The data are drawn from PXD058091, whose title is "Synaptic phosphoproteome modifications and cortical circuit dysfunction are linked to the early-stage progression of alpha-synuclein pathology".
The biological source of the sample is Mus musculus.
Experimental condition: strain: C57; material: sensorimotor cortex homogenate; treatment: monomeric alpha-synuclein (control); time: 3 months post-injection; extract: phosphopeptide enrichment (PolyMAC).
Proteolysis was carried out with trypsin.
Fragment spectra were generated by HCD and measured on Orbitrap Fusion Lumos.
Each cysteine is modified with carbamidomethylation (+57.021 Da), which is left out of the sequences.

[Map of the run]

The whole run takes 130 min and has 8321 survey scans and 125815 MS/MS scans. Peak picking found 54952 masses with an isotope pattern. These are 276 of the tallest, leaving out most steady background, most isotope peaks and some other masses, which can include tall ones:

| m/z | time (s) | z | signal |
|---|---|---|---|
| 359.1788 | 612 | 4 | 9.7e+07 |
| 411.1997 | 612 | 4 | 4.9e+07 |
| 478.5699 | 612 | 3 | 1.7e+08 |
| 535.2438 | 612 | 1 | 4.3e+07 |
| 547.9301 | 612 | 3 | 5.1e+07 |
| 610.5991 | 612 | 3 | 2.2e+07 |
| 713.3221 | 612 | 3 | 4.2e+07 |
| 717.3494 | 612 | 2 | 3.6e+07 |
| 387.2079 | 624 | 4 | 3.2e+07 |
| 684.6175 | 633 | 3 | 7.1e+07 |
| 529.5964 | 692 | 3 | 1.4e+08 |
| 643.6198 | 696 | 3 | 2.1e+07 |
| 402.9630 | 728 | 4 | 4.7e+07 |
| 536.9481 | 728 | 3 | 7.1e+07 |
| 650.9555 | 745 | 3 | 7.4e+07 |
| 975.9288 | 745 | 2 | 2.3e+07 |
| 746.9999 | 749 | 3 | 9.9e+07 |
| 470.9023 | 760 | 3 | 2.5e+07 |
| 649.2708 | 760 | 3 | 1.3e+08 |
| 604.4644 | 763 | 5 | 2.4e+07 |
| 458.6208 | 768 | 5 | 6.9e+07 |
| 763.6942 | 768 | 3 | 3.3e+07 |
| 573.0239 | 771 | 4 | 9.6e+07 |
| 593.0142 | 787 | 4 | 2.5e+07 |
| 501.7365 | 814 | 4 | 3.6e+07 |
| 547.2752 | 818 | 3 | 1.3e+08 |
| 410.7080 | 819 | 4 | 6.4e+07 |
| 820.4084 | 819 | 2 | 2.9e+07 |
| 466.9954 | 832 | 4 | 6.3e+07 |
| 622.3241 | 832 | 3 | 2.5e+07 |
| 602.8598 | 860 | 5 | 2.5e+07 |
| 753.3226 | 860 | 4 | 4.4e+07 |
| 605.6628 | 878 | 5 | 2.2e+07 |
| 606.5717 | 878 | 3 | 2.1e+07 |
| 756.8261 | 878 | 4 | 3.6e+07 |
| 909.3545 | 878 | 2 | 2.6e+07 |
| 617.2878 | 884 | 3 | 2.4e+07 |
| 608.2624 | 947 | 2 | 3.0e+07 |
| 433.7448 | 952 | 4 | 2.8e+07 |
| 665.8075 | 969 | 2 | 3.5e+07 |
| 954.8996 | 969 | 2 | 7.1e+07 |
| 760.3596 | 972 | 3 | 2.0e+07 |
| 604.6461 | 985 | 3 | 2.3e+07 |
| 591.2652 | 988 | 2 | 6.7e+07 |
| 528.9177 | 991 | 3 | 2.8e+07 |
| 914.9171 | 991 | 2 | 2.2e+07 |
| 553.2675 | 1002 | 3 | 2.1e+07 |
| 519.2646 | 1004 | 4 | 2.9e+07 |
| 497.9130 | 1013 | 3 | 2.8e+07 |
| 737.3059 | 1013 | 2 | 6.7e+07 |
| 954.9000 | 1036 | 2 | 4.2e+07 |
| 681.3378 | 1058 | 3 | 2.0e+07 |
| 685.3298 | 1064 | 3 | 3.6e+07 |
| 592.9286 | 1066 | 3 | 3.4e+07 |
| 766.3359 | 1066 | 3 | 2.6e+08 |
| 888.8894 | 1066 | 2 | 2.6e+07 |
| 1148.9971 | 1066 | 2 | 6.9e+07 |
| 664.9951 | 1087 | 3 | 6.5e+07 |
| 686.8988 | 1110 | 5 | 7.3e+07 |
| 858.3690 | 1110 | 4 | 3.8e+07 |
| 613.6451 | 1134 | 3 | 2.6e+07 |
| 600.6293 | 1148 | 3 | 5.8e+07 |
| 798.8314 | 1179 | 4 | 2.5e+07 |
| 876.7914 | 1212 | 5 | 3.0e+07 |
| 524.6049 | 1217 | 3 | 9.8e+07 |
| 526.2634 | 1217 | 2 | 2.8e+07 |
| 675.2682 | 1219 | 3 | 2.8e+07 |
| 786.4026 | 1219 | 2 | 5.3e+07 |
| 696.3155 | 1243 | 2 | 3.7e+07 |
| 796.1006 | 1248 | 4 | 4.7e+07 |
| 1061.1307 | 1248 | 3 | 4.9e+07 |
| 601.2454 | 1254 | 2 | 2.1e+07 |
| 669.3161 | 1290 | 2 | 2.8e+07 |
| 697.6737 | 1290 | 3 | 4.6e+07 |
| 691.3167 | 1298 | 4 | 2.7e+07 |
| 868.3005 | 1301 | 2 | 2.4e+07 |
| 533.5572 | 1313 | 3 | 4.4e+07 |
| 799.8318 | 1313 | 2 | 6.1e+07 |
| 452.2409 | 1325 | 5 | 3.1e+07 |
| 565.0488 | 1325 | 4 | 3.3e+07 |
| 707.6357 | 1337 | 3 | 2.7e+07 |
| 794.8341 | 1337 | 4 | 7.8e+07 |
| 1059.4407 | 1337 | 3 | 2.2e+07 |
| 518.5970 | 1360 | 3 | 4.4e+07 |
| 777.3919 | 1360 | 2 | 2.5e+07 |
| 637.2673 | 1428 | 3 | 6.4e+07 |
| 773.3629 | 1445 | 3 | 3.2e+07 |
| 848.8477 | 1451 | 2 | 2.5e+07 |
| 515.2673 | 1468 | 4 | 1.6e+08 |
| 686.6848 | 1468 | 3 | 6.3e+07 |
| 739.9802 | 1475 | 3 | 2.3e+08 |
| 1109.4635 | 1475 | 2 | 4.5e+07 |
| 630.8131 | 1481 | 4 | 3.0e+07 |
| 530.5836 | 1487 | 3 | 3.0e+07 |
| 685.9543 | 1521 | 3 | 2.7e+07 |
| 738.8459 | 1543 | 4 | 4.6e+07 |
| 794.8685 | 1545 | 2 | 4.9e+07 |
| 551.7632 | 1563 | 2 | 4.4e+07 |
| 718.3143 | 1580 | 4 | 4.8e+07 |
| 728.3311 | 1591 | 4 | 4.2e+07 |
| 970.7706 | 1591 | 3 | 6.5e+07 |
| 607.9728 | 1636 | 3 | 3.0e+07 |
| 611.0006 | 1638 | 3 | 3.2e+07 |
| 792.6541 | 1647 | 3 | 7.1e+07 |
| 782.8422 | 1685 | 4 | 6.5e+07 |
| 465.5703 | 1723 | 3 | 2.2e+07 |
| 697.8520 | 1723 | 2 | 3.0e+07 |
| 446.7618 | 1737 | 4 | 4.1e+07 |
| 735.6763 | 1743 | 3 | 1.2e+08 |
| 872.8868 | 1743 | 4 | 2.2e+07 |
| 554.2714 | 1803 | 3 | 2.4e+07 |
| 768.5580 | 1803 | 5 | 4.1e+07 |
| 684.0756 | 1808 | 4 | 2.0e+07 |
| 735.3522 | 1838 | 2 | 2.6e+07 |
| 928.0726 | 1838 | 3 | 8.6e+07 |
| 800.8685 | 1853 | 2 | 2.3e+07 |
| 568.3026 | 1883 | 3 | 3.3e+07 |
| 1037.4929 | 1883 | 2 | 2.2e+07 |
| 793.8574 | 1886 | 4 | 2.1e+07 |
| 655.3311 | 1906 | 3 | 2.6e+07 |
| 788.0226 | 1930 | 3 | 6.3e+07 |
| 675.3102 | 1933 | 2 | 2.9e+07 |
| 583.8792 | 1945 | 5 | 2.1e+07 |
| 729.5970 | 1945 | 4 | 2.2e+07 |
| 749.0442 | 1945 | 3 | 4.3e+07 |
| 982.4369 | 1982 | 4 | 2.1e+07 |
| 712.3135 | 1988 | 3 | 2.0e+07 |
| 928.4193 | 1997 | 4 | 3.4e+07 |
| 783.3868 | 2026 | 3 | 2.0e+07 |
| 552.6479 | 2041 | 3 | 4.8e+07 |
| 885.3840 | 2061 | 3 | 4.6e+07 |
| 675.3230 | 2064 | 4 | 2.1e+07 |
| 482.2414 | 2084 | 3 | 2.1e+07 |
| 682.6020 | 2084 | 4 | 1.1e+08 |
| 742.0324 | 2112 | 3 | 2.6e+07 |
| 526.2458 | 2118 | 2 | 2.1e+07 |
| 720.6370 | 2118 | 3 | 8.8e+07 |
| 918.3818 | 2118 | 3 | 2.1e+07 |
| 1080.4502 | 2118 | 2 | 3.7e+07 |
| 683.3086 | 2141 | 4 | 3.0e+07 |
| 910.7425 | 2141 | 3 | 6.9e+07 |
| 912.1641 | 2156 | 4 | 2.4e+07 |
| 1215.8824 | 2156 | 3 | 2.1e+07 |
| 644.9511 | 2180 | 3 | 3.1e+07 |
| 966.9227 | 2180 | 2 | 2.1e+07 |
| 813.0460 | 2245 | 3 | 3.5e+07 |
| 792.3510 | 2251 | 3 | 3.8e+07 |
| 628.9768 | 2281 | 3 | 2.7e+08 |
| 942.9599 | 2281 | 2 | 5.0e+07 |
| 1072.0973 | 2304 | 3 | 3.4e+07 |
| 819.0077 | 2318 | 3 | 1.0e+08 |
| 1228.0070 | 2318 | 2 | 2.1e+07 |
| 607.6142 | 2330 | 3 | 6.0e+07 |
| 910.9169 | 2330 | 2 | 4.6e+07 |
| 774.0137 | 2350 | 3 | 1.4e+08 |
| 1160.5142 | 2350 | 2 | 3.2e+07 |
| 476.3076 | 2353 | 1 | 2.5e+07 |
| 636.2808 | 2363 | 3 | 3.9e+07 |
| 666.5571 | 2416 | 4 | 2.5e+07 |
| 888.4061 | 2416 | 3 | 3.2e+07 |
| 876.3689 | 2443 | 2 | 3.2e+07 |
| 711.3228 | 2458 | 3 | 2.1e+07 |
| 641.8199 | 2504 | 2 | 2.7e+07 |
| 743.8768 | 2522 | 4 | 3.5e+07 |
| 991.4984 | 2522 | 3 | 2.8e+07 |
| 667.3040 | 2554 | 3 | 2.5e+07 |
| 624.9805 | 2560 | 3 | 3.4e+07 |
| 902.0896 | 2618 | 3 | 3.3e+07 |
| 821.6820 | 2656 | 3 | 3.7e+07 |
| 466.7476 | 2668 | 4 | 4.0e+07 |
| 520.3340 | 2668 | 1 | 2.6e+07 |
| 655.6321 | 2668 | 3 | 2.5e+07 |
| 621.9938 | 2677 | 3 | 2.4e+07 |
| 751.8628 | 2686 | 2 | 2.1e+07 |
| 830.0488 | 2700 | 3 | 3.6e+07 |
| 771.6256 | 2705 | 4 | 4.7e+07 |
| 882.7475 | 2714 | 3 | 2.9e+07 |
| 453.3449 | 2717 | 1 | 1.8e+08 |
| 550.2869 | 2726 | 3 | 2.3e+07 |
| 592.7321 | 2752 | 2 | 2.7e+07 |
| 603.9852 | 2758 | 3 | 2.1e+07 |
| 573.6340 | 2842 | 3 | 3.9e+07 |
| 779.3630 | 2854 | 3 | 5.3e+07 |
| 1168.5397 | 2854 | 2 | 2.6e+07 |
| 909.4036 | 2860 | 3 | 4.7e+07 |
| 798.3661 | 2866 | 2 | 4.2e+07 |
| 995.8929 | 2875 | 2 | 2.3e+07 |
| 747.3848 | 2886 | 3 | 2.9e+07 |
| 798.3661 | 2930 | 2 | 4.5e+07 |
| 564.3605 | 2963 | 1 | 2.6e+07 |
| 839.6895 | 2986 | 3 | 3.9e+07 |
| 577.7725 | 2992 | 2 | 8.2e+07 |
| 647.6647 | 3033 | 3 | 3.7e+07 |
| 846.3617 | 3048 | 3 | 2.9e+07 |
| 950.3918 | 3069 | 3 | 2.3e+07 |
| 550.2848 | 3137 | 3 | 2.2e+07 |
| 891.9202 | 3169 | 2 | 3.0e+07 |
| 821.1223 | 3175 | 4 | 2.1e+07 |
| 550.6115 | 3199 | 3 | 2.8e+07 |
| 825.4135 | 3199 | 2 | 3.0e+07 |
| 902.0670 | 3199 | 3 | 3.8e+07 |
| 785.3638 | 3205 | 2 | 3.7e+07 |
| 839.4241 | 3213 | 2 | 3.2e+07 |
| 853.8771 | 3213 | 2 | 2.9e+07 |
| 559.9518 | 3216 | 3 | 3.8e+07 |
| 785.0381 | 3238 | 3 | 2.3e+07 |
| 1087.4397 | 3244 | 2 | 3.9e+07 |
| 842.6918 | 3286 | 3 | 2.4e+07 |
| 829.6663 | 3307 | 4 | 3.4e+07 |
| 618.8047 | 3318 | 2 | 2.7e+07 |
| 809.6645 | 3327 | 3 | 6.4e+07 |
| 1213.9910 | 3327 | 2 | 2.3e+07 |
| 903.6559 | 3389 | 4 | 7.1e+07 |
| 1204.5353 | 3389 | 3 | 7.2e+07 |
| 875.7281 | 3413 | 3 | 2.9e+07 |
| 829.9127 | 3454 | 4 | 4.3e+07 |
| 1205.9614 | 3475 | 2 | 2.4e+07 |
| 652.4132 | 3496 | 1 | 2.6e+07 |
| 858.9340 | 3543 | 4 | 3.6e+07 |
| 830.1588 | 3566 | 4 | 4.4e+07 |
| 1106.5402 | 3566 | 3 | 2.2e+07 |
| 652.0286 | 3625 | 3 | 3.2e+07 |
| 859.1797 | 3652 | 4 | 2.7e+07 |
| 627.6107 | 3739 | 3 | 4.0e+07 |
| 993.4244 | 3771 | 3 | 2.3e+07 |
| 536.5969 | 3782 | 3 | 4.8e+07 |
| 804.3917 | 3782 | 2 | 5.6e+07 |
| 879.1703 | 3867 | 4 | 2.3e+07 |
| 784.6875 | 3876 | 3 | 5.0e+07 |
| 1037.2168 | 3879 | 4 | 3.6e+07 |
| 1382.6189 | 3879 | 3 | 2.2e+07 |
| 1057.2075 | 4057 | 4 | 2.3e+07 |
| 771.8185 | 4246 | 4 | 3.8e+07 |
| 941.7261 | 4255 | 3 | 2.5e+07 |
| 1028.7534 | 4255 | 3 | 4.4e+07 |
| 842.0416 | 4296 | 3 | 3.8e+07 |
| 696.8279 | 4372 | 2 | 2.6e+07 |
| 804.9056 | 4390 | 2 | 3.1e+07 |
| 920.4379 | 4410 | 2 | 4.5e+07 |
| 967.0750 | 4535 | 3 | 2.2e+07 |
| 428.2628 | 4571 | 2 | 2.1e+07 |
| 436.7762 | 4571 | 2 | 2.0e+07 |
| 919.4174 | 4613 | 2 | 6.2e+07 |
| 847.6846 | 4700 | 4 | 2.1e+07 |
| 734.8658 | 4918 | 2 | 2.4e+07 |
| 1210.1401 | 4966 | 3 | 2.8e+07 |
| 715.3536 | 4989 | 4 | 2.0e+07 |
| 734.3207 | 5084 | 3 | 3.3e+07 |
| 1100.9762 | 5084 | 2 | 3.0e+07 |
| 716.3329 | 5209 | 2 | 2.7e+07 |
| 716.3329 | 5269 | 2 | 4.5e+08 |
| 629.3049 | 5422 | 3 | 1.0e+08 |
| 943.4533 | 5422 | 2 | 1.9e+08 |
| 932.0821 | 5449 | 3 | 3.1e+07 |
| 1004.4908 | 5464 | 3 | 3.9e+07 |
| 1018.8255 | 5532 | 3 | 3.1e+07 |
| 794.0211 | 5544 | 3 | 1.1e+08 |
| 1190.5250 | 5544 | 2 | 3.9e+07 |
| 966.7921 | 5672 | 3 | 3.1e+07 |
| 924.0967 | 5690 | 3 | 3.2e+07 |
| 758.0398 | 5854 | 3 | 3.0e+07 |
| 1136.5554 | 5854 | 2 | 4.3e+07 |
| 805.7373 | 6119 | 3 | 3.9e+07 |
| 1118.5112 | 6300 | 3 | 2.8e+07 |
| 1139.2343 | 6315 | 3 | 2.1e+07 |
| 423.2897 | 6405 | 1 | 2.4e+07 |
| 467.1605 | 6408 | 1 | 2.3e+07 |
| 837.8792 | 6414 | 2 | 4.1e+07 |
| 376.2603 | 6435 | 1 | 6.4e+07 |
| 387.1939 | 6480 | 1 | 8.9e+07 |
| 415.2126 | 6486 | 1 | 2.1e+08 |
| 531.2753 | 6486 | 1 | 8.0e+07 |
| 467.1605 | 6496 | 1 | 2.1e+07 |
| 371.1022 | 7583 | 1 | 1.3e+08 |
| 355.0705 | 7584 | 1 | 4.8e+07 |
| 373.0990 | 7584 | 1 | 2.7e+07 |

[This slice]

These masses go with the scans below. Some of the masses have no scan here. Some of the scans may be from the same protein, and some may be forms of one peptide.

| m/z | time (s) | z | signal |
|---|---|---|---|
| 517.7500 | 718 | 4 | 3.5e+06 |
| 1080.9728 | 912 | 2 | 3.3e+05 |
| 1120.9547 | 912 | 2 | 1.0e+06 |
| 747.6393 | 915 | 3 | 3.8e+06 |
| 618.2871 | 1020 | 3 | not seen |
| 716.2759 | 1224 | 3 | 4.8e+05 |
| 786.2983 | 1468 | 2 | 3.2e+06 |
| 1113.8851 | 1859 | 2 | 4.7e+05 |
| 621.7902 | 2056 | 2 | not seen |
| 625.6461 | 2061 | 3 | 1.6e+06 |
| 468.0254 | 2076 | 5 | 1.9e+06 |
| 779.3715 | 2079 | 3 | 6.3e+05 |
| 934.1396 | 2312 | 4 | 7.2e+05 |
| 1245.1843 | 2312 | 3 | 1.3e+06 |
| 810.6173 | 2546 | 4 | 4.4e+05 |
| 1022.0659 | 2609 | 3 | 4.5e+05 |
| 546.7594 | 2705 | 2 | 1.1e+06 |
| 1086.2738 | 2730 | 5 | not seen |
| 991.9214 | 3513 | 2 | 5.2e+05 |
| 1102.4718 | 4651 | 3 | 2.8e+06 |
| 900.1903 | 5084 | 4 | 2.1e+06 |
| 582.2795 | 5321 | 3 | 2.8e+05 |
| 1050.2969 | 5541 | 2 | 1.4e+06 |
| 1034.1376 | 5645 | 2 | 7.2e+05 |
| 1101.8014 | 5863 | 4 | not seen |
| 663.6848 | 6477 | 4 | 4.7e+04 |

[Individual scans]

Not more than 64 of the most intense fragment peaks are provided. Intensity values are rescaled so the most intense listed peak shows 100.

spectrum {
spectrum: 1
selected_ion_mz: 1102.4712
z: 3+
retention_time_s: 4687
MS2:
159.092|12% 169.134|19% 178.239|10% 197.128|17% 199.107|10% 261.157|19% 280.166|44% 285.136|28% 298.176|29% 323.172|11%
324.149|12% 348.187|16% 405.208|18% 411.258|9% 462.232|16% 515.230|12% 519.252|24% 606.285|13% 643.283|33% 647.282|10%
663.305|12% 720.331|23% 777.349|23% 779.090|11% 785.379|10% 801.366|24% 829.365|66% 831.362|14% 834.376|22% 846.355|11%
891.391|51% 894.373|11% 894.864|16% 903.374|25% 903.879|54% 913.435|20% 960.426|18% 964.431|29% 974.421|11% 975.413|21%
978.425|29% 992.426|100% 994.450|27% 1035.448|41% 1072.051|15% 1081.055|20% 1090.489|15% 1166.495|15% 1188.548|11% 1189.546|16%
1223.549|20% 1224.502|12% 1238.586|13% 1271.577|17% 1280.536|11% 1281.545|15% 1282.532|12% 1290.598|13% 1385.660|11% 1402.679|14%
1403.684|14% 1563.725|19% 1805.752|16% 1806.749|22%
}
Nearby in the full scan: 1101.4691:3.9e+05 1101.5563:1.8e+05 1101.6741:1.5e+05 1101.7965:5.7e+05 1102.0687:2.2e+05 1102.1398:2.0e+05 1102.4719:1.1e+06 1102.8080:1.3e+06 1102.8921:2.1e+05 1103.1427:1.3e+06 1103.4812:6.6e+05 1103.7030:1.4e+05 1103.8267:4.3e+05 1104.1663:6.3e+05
Marked peaks:
261.157 → y3
348.187 → y4
405.208 → y5
462.232 → y6
519.252 → y7
606.285 → y8
663.305 → y9
720.331 → y10
777.349 → y11
834.376 → y12
891.391 → y13
978.425 → y14
1035.448 → y15
1166.495 → y16
1280.536 → y18
285.136 → b2
515.230 → b4
643.283 → b5
829.365 → b6
992.426 → b7
1188.548 → b9
1402.679 → b11
960.426 → y14-H2O
1805.752 → y25-H3PO4
903.374 → y25-H3PO4²⁺
974.421 → b7-H2O
1271.577 → b10-H2O
1385.660 → b11-NH3
801.366 → a6
964.431 → a7
169.134 → int PV-CO
197.128 → int PV
199.107 → int PT
280.166 → int PVT-H2O
298.176 → int PVT
411.258 → int PVTL
159.092 → immonium W
903.879 → y25-H3PO4²⁺+i
1189.546 → b9+i
1281.545 → y18+i
1403.684 → b11+i
1806.749 → y25-H3PO4+i
Best candidate: HFTEQWYPVTLPTGS(ph)GGSGGMGSGGGGGSGGGSGGK [0.45] / HFTEQWYPVTLPTGSGGS(ph)GGMGSGGGGGSGGGSGGK [0.30] / HFTEQWYPVTLPT(ph)GSGGSGGMGSGGGGGSGGGSGGK [0.20]
The doubt is over which residue is modified.
Source protein: Ras/Rap GTPase-activating protein SynGAP (Syngap1, F6SEU4)

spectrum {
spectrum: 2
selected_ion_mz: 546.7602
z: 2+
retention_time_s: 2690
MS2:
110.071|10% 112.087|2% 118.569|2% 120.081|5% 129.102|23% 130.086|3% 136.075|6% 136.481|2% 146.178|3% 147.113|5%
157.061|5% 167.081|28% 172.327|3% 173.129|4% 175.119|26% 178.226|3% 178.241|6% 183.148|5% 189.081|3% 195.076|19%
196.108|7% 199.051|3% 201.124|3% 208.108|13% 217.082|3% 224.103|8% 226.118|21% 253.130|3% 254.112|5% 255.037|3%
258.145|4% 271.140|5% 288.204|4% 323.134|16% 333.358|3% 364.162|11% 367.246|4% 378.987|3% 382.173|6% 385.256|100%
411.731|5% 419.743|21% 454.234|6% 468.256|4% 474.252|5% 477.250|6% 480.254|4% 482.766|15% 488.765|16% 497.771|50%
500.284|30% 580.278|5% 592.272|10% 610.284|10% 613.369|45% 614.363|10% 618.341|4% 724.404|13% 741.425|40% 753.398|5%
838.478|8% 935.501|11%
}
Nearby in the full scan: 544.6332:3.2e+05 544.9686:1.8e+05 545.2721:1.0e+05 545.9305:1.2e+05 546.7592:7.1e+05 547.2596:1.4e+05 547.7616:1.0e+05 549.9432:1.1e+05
Marked peaks:
175.119 → y1
288.204 → y2
385.256 → y3
500.284 → y4
613.369 → y5
741.425 → y6
838.478 → y7
419.743 → y7²⁺
255.037 → b2
367.246 → y3-H2O
724.404 → y6-NH3
157.061 → b2-H3PO4
254.112 → b3-H3PO4
382.173 → b4-H3PO4
610.284 → b6-H3PO4
497.771 → precursor-H3PO4²⁺
226.118 → int PQ
112.087 → immonium R-NH3
Best candidate: SS(ph)PQLDPLR [0.70] / S(ph)SPQLDPLR [0.30]
The doubt is over which residue is modified.
Source protein: Protein LSM14 homolog A (Lsm14a, Q8K2F8)

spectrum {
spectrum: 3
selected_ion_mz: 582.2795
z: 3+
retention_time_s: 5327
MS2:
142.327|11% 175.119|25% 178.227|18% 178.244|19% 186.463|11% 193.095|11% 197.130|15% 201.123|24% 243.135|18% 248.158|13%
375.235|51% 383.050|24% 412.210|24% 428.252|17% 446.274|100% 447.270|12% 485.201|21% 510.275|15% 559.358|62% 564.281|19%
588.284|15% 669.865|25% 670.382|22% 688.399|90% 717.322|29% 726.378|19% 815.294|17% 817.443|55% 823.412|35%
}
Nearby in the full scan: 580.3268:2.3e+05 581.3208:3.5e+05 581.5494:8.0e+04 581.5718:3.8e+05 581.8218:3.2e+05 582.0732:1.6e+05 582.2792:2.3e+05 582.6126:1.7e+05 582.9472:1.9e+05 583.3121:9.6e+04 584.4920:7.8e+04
Marked peaks:
175.119 → y1
375.235 → y3
446.274 → y4
559.358 → y5
688.399 → y6
817.443 → y7
815.294 → b7
588.284 → b6-H3PO4
717.322 → b7-H3PO4
201.123 → int SI
243.135 → int EL
Best candidate: SKS(ph)MTAELEELASIR [0.40] / S(ph)KSMTAELEELASIR [0.35] / SKSMT(ph)AELEELASIR [0.20]
The doubt is over which residue is modified.
Source protein: SH3 and multiple ankyrin repeat domains protein 3 (Shank3, Q4ACU6)

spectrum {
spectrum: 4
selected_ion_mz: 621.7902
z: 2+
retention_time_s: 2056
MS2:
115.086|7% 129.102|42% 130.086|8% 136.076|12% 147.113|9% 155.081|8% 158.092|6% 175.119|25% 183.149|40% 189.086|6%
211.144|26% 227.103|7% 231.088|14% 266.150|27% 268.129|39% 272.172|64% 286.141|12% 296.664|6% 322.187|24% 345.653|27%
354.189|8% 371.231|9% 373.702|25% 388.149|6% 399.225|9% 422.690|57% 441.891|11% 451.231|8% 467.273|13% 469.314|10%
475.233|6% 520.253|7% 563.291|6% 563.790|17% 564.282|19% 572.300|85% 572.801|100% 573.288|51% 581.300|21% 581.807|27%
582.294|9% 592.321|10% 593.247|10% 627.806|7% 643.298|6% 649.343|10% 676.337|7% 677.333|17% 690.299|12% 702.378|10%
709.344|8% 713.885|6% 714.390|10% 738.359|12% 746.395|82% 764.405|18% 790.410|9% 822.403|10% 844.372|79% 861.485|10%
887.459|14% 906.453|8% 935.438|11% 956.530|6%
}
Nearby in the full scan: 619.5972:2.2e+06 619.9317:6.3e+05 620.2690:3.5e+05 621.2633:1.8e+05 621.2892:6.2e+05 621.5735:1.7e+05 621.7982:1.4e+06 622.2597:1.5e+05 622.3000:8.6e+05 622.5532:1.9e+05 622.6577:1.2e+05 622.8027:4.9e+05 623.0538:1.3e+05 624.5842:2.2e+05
Marked peaks: none
Best candidate: not identified

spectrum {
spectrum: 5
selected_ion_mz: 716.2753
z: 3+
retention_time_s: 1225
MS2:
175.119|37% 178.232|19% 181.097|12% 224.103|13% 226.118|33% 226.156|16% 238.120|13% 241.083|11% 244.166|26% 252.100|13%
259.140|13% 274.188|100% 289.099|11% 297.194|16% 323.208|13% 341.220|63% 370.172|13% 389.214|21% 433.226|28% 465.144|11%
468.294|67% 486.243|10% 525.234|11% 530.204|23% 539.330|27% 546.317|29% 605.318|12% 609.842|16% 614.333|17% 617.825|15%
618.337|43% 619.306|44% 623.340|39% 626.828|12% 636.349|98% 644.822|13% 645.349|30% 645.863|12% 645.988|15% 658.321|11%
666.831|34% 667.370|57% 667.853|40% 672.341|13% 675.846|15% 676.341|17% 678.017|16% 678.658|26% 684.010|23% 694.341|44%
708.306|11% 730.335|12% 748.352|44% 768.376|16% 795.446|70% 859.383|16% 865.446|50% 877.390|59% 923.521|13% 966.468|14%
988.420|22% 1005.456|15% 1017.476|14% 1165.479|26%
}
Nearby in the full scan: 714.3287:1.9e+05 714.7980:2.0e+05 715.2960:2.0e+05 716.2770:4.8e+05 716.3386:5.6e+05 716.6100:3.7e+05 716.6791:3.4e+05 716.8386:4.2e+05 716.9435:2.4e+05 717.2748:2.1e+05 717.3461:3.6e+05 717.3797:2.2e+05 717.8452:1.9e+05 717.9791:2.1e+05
Marked peaks:
175.119 → y1
274.188 → y2
389.214 → y3
619.306 → y5
748.352 → y6
877.390 → y7
1005.456 → y8
1165.479 → y9
370.172 → b4
530.204 → b5
730.335 → y6-H2O
859.383 → y7-H2O
988.420 → y8-NH3
224.103 → b3-H2O
Best candidate: SGPQCSS(ph)PTCQEETEDVR [0.80] / SGPQCS(ph)SPTCQEETEDVR [0.15] / SGPQCSSPT(ph)CQEETEDVR [0.05]
The doubt is over which residue is modified.
Source protein: Palmdelphin (Palmd, Q9JHU2)

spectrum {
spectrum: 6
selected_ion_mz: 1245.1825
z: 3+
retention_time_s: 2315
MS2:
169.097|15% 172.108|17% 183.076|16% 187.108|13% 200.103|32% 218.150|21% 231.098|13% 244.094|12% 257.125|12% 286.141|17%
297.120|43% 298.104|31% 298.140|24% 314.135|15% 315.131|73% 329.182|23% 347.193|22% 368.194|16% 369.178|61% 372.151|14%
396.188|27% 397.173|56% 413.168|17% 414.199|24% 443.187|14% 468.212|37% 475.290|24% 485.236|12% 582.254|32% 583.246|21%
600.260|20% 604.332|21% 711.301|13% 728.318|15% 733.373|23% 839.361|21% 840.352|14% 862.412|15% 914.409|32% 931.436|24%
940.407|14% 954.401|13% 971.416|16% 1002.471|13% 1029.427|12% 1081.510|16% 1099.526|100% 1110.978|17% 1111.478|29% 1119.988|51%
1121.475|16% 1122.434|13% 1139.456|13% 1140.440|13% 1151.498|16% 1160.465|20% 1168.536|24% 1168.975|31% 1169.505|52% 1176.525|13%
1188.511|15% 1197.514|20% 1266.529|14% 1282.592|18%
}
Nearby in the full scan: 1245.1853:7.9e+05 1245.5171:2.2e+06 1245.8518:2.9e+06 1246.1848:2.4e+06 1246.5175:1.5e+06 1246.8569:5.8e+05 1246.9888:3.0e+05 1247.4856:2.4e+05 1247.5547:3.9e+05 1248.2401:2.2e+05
Marked peaks:
218.150 → y2
347.193 → y3
475.290 → y4
604.332 → y5
733.373 → y6
862.412 → y7
1029.427 → y8
1197.514 → y10
200.103 → b2
315.131 → b3
414.199 → b4
485.236 → b5
600.260 → b6
728.318 → b7
329.182 → y3-H2O
931.436 → y8-H3PO4
1002.471 → y9-H3PO4
1099.526 → y10-H3PO4
1266.529 → y11-H3PO4
183.076 → b2-NH3
297.120 → b3-H2O
298.104 → b3-NH3
396.188 → b4-H2O
397.173 → b4-NH3
468.212 → b5-NH3
582.254 → b6-H2O
583.246 → b6-NH3
711.301 → b7-NH3
839.361 → b8-NH3
940.407 → b9-NH3
1169.505 → b11-H2O
1282.592 → b12-H2O
172.108 → a2
169.097 → int PA
231.098 → int TE
244.094 → int DQ
257.125 → int QQ
286.141 → int ADV
298.140 → int PAE
372.151 → int DQQ
443.187 → int ADQQ
Best candidate: QADVADQQTTELPAENGETENQS(ph)PAS(ph)EEEKEAK [0.95]
Source protein: Non-histone chromosomal protein HMG-14 (Hmgn1, P18608)

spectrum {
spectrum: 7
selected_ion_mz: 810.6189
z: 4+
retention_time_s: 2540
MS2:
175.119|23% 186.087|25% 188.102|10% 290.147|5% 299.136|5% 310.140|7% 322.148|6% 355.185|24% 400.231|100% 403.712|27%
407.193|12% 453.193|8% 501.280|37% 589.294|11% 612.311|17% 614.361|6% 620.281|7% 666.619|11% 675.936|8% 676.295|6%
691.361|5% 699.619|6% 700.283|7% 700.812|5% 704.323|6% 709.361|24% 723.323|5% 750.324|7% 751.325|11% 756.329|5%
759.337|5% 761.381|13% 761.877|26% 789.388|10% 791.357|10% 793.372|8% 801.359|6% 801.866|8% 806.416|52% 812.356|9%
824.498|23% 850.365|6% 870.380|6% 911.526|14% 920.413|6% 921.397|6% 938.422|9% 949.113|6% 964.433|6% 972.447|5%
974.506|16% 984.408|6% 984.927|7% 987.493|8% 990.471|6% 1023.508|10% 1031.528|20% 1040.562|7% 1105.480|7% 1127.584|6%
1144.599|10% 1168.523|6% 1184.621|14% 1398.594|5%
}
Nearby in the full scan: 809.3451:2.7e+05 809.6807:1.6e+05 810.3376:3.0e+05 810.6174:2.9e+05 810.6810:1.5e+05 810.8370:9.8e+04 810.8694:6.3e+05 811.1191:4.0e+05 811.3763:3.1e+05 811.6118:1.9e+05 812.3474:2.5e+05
Marked peaks:
175.119 → y1
400.231 → y3
612.311 → y5
709.361 → y6
355.185 → y6²⁺
806.416 → y7
403.712 → y7²⁺
974.506 → y9
1031.528 → y10
987.493 → y18²⁺
299.136 → b3
620.281 → b6
751.325 → b7
789.388 → y7-NH3
1127.584 → y11-NH3
1168.523 → b23-H3PO4²⁺
723.323 → a7
186.087 → int GQ
310.140 → int PPD
407.193 → int PPPD
453.193 → int PSHM
759.337 → int PNHLCH
Best candidate: (ac)-AGQPSHMPHGGS(ph)PNHLCHALGPAPPPDPQR [0.90]
Source protein: Serine/threonine-protein kinase Nek6 (Nek6, Q9ES70)

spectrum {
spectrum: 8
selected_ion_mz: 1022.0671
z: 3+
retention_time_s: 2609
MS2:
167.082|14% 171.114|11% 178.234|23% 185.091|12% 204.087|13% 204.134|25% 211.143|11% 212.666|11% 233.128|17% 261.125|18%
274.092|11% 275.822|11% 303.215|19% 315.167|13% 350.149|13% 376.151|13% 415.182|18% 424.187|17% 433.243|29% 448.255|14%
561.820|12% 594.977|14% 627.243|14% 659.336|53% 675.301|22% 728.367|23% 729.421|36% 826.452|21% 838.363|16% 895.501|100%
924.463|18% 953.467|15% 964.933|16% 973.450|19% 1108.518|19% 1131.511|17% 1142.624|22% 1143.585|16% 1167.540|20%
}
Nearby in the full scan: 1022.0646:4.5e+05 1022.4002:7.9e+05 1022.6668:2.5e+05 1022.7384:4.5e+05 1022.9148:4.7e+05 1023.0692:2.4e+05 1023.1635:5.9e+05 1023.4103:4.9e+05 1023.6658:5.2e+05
Marked peaks:
204.134 → y2
433.243 → y4
659.336 → y6
171.114 → b2
415.182 → b4
675.301 → b6
838.363 → b7
315.167 → y3-NH3
728.367 → y7-H3PO4
953.467 → y10-H3PO4
376.151 → int DPY
424.187 → int PYY
Best candidate: LGEDPYYTENGGGQGYS(ph)SGPGAS(ph)PETQGK at M+1 [0.40] / LGEDPYYTENGGGQGYSS(ph)GPGAS(ph)PETQGK at M+1 [0.30] / LGEDPYYTENGGGQGY(ph)SSGPGAS(ph)PETQGK at M+1 [0.15] / anything else [0.15]
The doubt is over which residue is modified.
Source protein: Hematopoietic progenitor cell antigen CD34 (Cd34, Q64314)

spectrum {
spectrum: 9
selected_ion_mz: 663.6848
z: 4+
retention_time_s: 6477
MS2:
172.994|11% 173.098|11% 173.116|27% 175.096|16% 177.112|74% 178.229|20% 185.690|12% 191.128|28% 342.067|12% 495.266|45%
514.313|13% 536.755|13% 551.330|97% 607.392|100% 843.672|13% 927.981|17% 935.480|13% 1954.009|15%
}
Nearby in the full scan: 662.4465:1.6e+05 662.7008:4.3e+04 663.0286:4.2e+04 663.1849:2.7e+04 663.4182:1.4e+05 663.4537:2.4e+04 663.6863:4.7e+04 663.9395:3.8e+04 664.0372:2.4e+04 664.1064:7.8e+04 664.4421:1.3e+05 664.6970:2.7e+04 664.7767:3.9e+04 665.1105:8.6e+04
Marked peaks: none
Best candidate: not identified

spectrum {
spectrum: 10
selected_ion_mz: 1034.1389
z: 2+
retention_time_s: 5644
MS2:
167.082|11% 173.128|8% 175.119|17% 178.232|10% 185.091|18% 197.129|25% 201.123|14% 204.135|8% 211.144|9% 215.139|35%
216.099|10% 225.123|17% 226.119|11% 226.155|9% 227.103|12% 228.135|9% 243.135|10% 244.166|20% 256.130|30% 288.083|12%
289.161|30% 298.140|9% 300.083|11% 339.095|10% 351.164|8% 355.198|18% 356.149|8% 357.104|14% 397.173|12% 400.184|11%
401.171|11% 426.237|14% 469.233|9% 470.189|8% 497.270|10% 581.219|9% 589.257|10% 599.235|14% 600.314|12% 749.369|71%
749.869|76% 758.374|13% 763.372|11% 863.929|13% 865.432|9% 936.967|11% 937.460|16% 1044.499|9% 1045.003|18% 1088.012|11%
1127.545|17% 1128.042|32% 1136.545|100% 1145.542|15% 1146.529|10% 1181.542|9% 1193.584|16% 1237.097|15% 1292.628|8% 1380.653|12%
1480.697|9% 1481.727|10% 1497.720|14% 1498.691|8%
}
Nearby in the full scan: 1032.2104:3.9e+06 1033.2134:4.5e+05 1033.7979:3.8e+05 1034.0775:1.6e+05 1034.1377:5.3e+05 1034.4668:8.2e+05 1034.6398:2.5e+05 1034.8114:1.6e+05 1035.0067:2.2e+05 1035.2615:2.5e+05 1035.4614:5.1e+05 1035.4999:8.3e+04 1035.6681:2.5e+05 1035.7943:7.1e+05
Marked peaks: none
Best candidate: unknown

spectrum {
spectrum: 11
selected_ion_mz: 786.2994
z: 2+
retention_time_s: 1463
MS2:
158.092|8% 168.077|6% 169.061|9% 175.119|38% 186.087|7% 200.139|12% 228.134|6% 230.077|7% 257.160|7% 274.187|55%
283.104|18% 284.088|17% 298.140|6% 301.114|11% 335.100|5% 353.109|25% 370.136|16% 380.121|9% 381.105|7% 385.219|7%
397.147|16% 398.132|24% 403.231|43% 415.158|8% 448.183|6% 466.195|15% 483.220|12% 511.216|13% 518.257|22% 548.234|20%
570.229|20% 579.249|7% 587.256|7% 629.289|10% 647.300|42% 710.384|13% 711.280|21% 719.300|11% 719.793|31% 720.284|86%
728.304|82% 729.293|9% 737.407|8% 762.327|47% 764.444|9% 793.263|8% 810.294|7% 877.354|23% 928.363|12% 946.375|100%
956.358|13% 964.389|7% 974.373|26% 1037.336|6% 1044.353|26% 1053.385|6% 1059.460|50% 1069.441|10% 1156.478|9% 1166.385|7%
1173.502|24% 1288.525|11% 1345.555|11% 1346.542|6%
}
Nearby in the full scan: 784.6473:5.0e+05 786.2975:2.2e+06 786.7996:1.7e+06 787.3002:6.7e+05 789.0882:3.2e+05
Marked peaks:
175.119 → y1
274.187 → y2
403.231 → y3
518.257 → y4
647.300 → y5
762.327 → y6
877.354 → y7
1044.353 → y8
186.087 → b2
301.114 → b3
415.158 → b4
257.160 → y2-NH3
385.219 → y3-H2O
629.289 → y5-H2O
946.375 → y8-H3PO4
1059.460 → y9-H3PO4
1173.502 → y10-H3PO4
587.256 → y10-H3PO4²⁺
1288.525 → y11-H3PO4
1345.555 → y12-H3PO4
168.077 → b2-H2O
169.061 → b2-NH3
283.104 → b3-H2O
284.088 → b3-NH3
397.147 → b4-H2O
398.132 → b4-NH3
511.216 → b5-NH3
956.358 → b9-H3PO4
158.092 → a2
200.139 → int NI-CO
228.134 → int NI
230.077 → int DN
Best candidate: QGDNIS(ph)DDEDEVR [0.99]
Source protein: Syntaxin-4 (Stx4, P70452)

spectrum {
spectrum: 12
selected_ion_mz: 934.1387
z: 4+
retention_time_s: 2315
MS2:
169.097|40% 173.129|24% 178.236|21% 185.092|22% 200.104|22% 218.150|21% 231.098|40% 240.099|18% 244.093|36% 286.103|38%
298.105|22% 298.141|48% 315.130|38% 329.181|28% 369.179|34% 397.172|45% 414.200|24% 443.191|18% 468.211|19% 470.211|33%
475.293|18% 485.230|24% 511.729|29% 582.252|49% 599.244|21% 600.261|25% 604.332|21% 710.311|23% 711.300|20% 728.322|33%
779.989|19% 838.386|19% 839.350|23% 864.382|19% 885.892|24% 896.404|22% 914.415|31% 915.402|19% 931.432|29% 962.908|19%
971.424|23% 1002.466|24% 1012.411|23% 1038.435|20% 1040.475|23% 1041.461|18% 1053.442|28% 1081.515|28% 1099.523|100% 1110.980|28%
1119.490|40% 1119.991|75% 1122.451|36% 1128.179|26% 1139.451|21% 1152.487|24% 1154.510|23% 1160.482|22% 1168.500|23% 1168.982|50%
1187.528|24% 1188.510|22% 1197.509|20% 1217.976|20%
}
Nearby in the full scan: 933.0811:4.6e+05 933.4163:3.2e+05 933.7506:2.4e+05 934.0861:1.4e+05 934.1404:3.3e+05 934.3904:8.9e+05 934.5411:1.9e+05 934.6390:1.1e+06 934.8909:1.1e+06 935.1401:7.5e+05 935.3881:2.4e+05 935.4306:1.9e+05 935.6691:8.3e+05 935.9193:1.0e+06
Same neutral mass as scan 6, in a different charge state and at about the same time. The peaks in common include that scan's b4, b5, b6, b7, y2, y4, y5 and y10.
Marked peaks:
218.150 → y2
475.293 → y4
604.332 → y5
1197.509 → y10
200.104 → b2
315.130 → b3
414.200 → b4
485.230 → b5
600.261 → b6
728.322 → b7
1187.528 → b11
329.181 → y3-H2O
931.432 → y8-H3PO4
1002.466 → y9-H3PO4
1099.523 → y10-H3PO4
962.908 → y17-H3PO4²⁺
1168.500 → y21-H3PO4²⁺
298.105 → b3-NH3
397.172 → b4-NH3
468.211 → b5-NH3
582.252 → b6-H2O
710.311 → b7-H2O
711.300 → b7-NH3
839.350 → b8-NH3
1040.475 → b10-H2O
1041.461 → b10-NH3
169.097 → int PA
231.098 → int TE
244.093 → int DQ
298.141 → int PAE
443.191 → int ADQQ
Best candidate: QADVADQQTTELPAENGETENQS(ph)PAS(ph)EEEKEAK [0.80] / QADVADQQTTELPAENGET(ph)ENQSPAS(ph)EEEKEAK [0.10]
The doubt is over which residue is modified.
Source protein: Non-histone chromosomal protein HMG-14 (Hmgn1, P18608)

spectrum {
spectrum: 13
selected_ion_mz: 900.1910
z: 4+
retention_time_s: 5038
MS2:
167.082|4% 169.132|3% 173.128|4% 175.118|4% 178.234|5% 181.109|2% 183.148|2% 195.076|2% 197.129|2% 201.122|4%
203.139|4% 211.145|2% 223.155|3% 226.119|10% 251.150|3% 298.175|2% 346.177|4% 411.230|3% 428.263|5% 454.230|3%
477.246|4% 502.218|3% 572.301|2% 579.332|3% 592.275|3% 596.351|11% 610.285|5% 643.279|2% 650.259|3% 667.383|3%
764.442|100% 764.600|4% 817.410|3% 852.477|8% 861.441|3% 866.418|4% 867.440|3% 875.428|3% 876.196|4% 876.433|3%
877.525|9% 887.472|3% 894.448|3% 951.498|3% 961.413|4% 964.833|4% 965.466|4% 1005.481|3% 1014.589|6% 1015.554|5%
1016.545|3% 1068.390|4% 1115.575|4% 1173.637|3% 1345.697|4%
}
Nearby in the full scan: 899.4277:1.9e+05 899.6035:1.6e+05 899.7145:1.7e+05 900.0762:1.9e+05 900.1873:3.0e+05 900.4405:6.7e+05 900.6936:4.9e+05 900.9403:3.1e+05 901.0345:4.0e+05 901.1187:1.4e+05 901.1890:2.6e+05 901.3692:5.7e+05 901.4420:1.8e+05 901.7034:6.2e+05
Marked peaks:
175.118 → y1
428.263 → y4
596.351 → y6
667.383 → y7
764.442 → y8
877.525 → y9
1014.589 → y10
411.230 → y4-NH3
579.332 → y6-NH3
610.285 → b6-H3PO4
169.132 → int PV-CO
183.148 → int PL-CO
197.129 → int PV
211.145 → int PL
223.155 → int HL-CO
226.119 → int PQ
251.150 → int HL
454.230 → int PQLD
Best candidate: SS(ph)PQLDPLRKS(ph)PTMEQAVQTASAHLPAPAPVGR [0.30] / S(ph)SPQLDPLRKS(ph)PTMEQAVQTASAHLPAPAPVGR [0.20] / SS(ph)PQLDPLRKSPTMEQAVQTAS(ph)AHLPAPAPVGR [0.10] / SS(ph)PQLDPLRKSPTMEQAVQT(ph)ASAHLPAPAPVGR [0.05] / anything else [0.35]
The doubt is over which residue is modified.
Source protein: Protein LSM14 homolog A (Lsm14a, Q8K2F8), if the peptide is right

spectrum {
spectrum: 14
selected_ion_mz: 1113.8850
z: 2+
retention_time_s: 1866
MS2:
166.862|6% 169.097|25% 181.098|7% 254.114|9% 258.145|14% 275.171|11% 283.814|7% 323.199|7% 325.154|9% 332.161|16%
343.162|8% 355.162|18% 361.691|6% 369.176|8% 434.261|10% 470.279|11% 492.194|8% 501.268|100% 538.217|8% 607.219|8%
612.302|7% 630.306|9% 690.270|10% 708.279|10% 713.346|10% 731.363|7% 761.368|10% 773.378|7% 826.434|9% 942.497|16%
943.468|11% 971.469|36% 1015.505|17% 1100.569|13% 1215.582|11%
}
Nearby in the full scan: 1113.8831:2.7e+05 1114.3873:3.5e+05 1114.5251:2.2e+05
Marked peaks: none
Best candidate: no reliable match

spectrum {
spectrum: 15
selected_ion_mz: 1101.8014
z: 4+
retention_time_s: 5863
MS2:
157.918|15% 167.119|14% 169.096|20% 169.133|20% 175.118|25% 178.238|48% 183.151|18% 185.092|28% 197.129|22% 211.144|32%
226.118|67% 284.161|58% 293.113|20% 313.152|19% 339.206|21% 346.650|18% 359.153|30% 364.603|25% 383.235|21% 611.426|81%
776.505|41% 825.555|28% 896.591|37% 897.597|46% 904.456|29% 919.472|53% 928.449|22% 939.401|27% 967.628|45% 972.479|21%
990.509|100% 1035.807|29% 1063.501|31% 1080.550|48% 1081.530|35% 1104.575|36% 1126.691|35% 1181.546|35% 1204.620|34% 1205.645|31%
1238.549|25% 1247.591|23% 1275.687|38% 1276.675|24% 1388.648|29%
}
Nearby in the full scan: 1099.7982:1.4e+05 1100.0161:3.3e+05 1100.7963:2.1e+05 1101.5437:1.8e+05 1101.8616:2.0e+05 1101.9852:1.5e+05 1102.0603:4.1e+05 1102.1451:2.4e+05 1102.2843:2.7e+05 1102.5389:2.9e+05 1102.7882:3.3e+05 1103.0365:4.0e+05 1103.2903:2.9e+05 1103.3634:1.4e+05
Marked peaks:
175.118 → y1
611.426 → y5
825.555 → y7
896.591 → y8
967.628 → y9
1205.645 → y11
1080.550 → b10
1204.620 → y22-NH3²⁺
339.206 → b3-H2O
1063.501 → b10-NH3
897.597 → y8+i
Best candidate: LKDVGGEAFYPLLEDDQSNLPHSNSNNELS(ph)AAATLPLIIR at M+2 [0.30] / LKDVGGEAFYPLLEDDQS(ph)NLPHSNSNNELSAAATLPLIIR at M+2 [0.05] / anything else [0.65]
The doubt is over which residue is modified.
Source protein: TBC domain-containing protein kinase-like protein (Tbck, Q8BM85), if the peptide is right

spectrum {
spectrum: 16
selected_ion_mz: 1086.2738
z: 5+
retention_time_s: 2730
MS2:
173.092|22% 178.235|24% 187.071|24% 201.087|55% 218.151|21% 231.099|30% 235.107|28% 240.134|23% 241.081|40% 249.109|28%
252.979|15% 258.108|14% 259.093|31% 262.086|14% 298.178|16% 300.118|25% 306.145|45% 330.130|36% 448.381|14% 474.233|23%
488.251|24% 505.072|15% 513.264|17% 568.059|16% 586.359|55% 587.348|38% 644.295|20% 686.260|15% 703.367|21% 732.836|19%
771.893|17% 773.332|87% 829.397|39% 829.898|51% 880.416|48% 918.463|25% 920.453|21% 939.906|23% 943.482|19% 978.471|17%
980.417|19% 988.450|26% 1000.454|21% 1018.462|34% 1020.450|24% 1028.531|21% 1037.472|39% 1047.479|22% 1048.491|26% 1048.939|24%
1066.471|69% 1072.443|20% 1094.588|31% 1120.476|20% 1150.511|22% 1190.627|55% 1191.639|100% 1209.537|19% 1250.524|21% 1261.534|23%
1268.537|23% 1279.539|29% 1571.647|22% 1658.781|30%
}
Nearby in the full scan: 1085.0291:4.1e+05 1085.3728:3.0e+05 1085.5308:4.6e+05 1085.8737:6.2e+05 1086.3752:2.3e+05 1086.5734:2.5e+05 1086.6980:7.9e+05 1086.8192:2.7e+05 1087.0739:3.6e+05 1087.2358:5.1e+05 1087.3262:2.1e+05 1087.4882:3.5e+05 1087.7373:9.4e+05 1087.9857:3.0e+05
Marked peaks: none
Best candidate: unassigned

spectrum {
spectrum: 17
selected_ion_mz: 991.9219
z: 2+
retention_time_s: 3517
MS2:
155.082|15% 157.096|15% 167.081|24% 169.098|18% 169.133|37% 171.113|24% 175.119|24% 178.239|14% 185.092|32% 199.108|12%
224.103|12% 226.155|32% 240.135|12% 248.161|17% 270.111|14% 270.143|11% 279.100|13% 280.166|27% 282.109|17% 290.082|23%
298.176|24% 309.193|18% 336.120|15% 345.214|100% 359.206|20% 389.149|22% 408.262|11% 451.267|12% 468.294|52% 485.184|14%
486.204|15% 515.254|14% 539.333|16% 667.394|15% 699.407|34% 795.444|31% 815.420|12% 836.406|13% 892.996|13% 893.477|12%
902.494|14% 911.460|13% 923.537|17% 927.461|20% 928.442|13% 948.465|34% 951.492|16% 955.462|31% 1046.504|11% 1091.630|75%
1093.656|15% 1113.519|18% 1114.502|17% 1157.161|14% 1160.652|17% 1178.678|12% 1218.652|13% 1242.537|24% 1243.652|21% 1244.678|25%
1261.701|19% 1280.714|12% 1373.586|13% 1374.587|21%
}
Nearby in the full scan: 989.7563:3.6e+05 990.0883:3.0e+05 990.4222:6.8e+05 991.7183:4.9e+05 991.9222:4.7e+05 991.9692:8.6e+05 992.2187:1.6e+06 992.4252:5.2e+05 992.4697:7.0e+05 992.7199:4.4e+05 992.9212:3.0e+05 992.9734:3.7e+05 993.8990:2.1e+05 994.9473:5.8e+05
Marked peaks:
248.161 → y2
345.214 → y3
699.407 → y7
911.460 → y9-H2O
1113.519 → y11-H3PO4
1242.537 → y12-H3PO4
1373.586 → y13-H3PO4
1374.587 → y13-H3PO4+i
Best candidate: VDPSLMEDS(ph)DDGPSLPTK [0.80] / VDPSLMEDSDDGPS(ph)LPTK [0.05]
The doubt is over which residue is modified.
Source protein: Protein RER1 (Rer1, Q9CQU3)

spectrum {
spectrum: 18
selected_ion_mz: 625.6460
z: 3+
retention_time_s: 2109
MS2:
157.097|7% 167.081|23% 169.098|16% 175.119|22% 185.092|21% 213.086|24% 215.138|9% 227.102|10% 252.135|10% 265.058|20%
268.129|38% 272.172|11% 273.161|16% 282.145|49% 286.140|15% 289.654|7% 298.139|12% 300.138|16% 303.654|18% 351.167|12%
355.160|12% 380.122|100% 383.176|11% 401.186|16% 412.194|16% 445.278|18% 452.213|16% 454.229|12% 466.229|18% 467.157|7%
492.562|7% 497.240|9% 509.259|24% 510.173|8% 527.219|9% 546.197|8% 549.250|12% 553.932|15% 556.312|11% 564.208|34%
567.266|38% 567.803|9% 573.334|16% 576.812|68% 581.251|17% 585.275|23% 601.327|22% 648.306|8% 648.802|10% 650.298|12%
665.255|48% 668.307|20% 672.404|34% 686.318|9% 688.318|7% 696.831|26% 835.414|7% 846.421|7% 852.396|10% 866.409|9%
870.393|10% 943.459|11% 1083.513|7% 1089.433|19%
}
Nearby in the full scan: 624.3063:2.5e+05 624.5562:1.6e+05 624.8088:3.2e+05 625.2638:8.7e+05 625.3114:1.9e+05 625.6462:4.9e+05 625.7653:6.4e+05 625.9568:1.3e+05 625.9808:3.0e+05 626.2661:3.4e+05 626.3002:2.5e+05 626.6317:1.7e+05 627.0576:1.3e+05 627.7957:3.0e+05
Marked peaks: none
Best candidate: unknown

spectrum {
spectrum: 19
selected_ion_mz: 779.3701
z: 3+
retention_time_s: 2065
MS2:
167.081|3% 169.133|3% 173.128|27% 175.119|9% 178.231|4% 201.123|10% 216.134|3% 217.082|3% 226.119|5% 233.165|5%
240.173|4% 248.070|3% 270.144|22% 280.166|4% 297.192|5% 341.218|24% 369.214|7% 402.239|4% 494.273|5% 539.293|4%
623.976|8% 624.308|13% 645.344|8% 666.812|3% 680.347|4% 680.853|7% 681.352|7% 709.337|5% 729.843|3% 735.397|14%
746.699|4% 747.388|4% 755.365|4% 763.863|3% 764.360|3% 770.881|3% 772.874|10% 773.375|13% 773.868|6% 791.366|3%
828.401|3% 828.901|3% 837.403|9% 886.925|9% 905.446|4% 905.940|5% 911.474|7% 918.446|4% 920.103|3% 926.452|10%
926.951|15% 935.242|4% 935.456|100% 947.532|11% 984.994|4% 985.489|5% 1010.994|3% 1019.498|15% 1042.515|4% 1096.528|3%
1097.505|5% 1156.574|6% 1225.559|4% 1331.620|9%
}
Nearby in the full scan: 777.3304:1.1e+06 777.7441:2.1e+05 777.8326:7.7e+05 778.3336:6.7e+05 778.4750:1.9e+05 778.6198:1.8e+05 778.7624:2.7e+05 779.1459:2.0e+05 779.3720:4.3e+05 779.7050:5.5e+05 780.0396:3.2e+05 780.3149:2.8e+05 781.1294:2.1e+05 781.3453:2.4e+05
Marked peaks:
175.119 → y1
645.344 → y5
1097.505 → y9
1331.620 → y11
772.874 → y13²⁺
837.403 → y14²⁺
886.925 → y15²⁺
935.456 → y16²⁺
984.994 → y17²⁺
201.123 → b2
763.863 → y13-H2O²⁺
764.360 → y13-NH3²⁺
926.452 → y16-H2O²⁺
926.951 → y16-NH3²⁺
1019.498 → y18-H3PO4²⁺
270.144 → b3-H3PO4
369.214 → b4-H3PO4
173.128 → a2
539.293 → int PVEGR
773.375 → y13²⁺+i
985.489 → y17²⁺+i
Best candidate: TVS(ph)VPVEGRPHGEHEYHLGR [0.99]
Source protein: Ras/Rap GTPase-activating protein SynGAP (Syngap1, F6SEU4)

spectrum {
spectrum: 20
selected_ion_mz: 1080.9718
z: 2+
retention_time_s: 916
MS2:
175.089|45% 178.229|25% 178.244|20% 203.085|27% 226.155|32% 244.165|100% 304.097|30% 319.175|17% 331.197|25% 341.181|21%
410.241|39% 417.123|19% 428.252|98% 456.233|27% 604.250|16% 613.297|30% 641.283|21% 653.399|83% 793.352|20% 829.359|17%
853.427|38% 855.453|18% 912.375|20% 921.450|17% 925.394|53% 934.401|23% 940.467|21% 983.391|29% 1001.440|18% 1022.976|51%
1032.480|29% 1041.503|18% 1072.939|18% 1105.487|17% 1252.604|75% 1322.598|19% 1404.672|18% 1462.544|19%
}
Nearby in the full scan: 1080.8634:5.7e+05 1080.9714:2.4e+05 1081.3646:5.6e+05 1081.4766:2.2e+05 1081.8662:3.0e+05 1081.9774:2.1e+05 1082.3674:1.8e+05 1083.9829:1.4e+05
Marked peaks:
319.175 → y3
456.233 → y4
853.427 → y8
940.467 → y9
1252.604 → y12
829.359 → y15²⁺
641.283 → b6
613.297 → a6
Best candidate: DSLSTHTS(ph)PSQSPNSVHGSR [0.65] / DSLSTHT(ph)SPSQSPNSVHGSR [0.20]
The doubt is over which residue is modified.
Source protein: Rabenosyn-5 (Rbsn, Q80Y56)

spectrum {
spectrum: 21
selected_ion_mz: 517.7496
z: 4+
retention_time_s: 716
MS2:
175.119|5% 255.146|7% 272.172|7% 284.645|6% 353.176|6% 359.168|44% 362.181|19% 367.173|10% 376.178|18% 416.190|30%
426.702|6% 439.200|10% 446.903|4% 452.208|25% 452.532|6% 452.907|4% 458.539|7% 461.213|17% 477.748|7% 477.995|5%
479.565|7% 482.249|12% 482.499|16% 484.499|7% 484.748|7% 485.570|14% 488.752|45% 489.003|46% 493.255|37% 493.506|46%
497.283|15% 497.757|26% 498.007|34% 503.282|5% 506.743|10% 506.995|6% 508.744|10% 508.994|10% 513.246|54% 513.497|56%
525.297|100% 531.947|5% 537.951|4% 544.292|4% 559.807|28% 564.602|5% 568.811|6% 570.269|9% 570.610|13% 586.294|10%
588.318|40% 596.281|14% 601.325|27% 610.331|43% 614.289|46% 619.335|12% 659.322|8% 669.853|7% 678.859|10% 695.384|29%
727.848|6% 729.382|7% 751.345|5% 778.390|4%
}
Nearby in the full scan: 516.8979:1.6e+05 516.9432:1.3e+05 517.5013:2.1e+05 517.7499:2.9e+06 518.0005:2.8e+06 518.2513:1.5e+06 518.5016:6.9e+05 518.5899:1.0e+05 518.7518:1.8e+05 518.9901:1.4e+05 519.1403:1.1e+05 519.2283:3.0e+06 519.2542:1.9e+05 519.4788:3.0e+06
Marked peaks:
175.119 → y1
272.172 → y2
497.283 → y4
695.384 → y6
525.297 → y9²⁺
568.811 → y10²⁺
619.335 → y11²⁺
458.539 → b12³⁺
255.146 → y2-NH3
559.807 → y10-H2O²⁺
610.331 → y11-H2O²⁺
678.859 → y12-H2O²⁺
729.382 → y13-H2O²⁺
596.281 → b6-H3PO4
367.173 → b7-H3PO4²⁺
461.213 → b9-H3PO4²⁺
493.255 → precursor-H3PO4⁴⁺
513.246 → precursor-H2O⁴⁺
513.497 → precursor-NH3⁴⁺
493.506 → precursor-H3PO4⁴⁺+i
Best candidate: RS(ph)N(deam)GPTHTSPTRPTPQPR [0.70] / anything else [0.30]
Source protein: Palmdelphin (Palmd, Q9JHU2), if the peptide is right

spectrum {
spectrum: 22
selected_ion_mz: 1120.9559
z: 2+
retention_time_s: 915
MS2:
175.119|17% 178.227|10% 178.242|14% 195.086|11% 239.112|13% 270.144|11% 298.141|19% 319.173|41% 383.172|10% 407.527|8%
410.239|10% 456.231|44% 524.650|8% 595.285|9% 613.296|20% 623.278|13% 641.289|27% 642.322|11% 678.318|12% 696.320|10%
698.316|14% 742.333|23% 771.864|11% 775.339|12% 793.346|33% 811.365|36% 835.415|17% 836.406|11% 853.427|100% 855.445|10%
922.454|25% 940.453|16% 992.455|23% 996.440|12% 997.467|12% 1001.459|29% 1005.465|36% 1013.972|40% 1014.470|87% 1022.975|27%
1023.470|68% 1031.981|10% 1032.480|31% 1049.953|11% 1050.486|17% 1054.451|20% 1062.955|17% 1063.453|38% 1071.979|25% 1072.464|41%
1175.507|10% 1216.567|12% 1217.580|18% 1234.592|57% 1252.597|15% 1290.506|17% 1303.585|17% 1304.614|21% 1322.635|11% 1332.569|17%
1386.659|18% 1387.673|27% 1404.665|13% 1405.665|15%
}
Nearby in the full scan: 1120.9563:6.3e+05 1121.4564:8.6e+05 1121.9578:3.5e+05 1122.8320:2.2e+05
Marked peaks:
175.119 → y1
319.173 → y3
456.231 → y4
853.427 → y8
1332.569 → y12
641.289 → b6
742.333 → b7
835.415 → y8-H2O
836.406 → y8-NH3
922.454 → y9-H3PO4
1234.592 → y12-H3PO4
298.141 → b3-H2O
623.278 → b6-H2O
811.365 → b8-H3PO4
1290.506 → b12-H3PO4
613.296 → a6
195.086 → int HG
239.112 → int TH
Best candidate: DSLSTHTS(ph)PSQS(ph)PNSVHGSR [0.90] / DSLSTHTS(ph)PS(ph)QSPNSVHGSR [0.10]
The doubt is over which residue is modified.
Source protein: Rabenosyn-5 (Rbsn, Q80Y56)

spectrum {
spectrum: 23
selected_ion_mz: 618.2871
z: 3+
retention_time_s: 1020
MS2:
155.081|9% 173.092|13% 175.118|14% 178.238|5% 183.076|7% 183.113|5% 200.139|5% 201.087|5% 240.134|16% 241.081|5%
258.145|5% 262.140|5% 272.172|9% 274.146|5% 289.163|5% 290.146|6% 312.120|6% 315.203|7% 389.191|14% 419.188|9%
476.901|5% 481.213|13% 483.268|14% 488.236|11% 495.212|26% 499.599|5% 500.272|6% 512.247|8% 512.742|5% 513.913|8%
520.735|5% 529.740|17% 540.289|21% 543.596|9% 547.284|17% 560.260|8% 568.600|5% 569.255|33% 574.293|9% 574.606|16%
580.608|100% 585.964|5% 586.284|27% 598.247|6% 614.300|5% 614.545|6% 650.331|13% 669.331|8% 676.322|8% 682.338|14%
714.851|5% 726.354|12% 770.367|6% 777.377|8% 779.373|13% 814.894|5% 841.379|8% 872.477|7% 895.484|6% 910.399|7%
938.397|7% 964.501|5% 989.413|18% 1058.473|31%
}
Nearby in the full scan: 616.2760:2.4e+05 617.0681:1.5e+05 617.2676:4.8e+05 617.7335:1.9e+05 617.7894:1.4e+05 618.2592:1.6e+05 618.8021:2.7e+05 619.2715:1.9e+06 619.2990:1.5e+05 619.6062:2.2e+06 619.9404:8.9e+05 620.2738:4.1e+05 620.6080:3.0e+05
Marked peaks: none
Best candidate: no confident match

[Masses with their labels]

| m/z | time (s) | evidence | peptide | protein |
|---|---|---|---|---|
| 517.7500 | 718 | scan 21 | RS(ph)N(deam)GPTHTSPTRPTPQPR (uncertain) | Palmd, if the peptide is right |
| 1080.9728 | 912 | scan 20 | DSLSTHTS(ph)PSQSPNSVHGSR (site uncertain) | Rbsn |
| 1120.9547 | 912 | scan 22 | DSLSTHTS(ph)PSQS(ph)PNSVHGSR (site uncertain) | Rbsn |
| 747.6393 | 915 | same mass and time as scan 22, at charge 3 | DSLSTHTS(ph)PSQS(ph)PNSVHGSR (site uncertain) | Rbsn |
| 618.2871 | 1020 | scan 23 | unknown | - |
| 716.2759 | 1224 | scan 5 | SGPQCSS(ph)PTCQEETEDVR (site uncertain) | Palmd |
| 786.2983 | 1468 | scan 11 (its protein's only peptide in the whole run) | QGDNIS(ph)DDEDEVR | Stx4 (rests on one peptide) |
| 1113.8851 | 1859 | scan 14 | unknown | - |
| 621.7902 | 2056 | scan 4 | unknown | - |
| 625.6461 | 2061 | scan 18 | unknown | - |
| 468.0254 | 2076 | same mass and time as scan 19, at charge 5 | TVS(ph)VPVEGRPHGEHEYHLGR | Syngap1 |
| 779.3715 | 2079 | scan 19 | TVS(ph)VPVEGRPHGEHEYHLGR | Syngap1 |
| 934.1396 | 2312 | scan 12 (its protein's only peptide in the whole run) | QADVADQQTTELPAENGETENQS(ph)PAS(ph)EEEKEAK (site uncertain) | Hmgn1 (rests on one peptide) |
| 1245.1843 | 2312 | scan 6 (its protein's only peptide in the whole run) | QADVADQQTTELPAENGETENQS(ph)PAS(ph)EEEKEAK | Hmgn1 (rests on one peptide) |
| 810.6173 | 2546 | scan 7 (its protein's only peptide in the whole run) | (ac)-AGQPSHMPHGGS(ph)PNHLCHALGPAPPPDPQR | Nek6 (rests on one peptide) |
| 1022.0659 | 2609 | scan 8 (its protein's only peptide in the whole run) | LGEDPYYTENGGGQGYS(ph)SGPGAS(ph)PETQGK at M+1 (site uncertain) | Cd34 (rests on one peptide) |
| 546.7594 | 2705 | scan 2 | SS(ph)PQLDPLR (site uncertain) | Lsm14a |
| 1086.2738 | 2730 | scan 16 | unknown | - |
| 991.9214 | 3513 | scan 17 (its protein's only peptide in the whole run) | VDPSLMEDS(ph)DDGPSLPTK (site uncertain) | Rer1 (rests on one peptide) |
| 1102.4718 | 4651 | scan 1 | HFTEQWYPVTLPTGS(ph)GGSGGMGSGGGGGSGGGSGGK (site uncertain) | Syngap1 |
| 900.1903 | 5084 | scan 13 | SS(ph)PQLDPLRKS(ph)PTMEQAVQTASAHLPAPAPVGR (only a guess) | Lsm14a, if the peptide is right |
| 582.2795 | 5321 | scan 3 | SKS(ph)MTAELEELASIR (site uncertain) | Shank3 |
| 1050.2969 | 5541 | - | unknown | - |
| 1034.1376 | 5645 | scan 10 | unknown | - |
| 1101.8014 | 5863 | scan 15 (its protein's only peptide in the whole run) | LKDVGGEAFYPLLEDDQSNLPHSNSNNELS(ph)AAATLPLIIR at M+2 (only a guess) | Tbck, if the peptide is right (rests on one peptide) |
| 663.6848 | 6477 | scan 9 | unknown | - |

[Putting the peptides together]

- Scans 1 and 19: 2 peptides of Ras/Rap GTPase-activating protein SynGAP (Syngap1, F6SEU4). These scans cover residues 85-104 and 357-392 of its 1340 residues.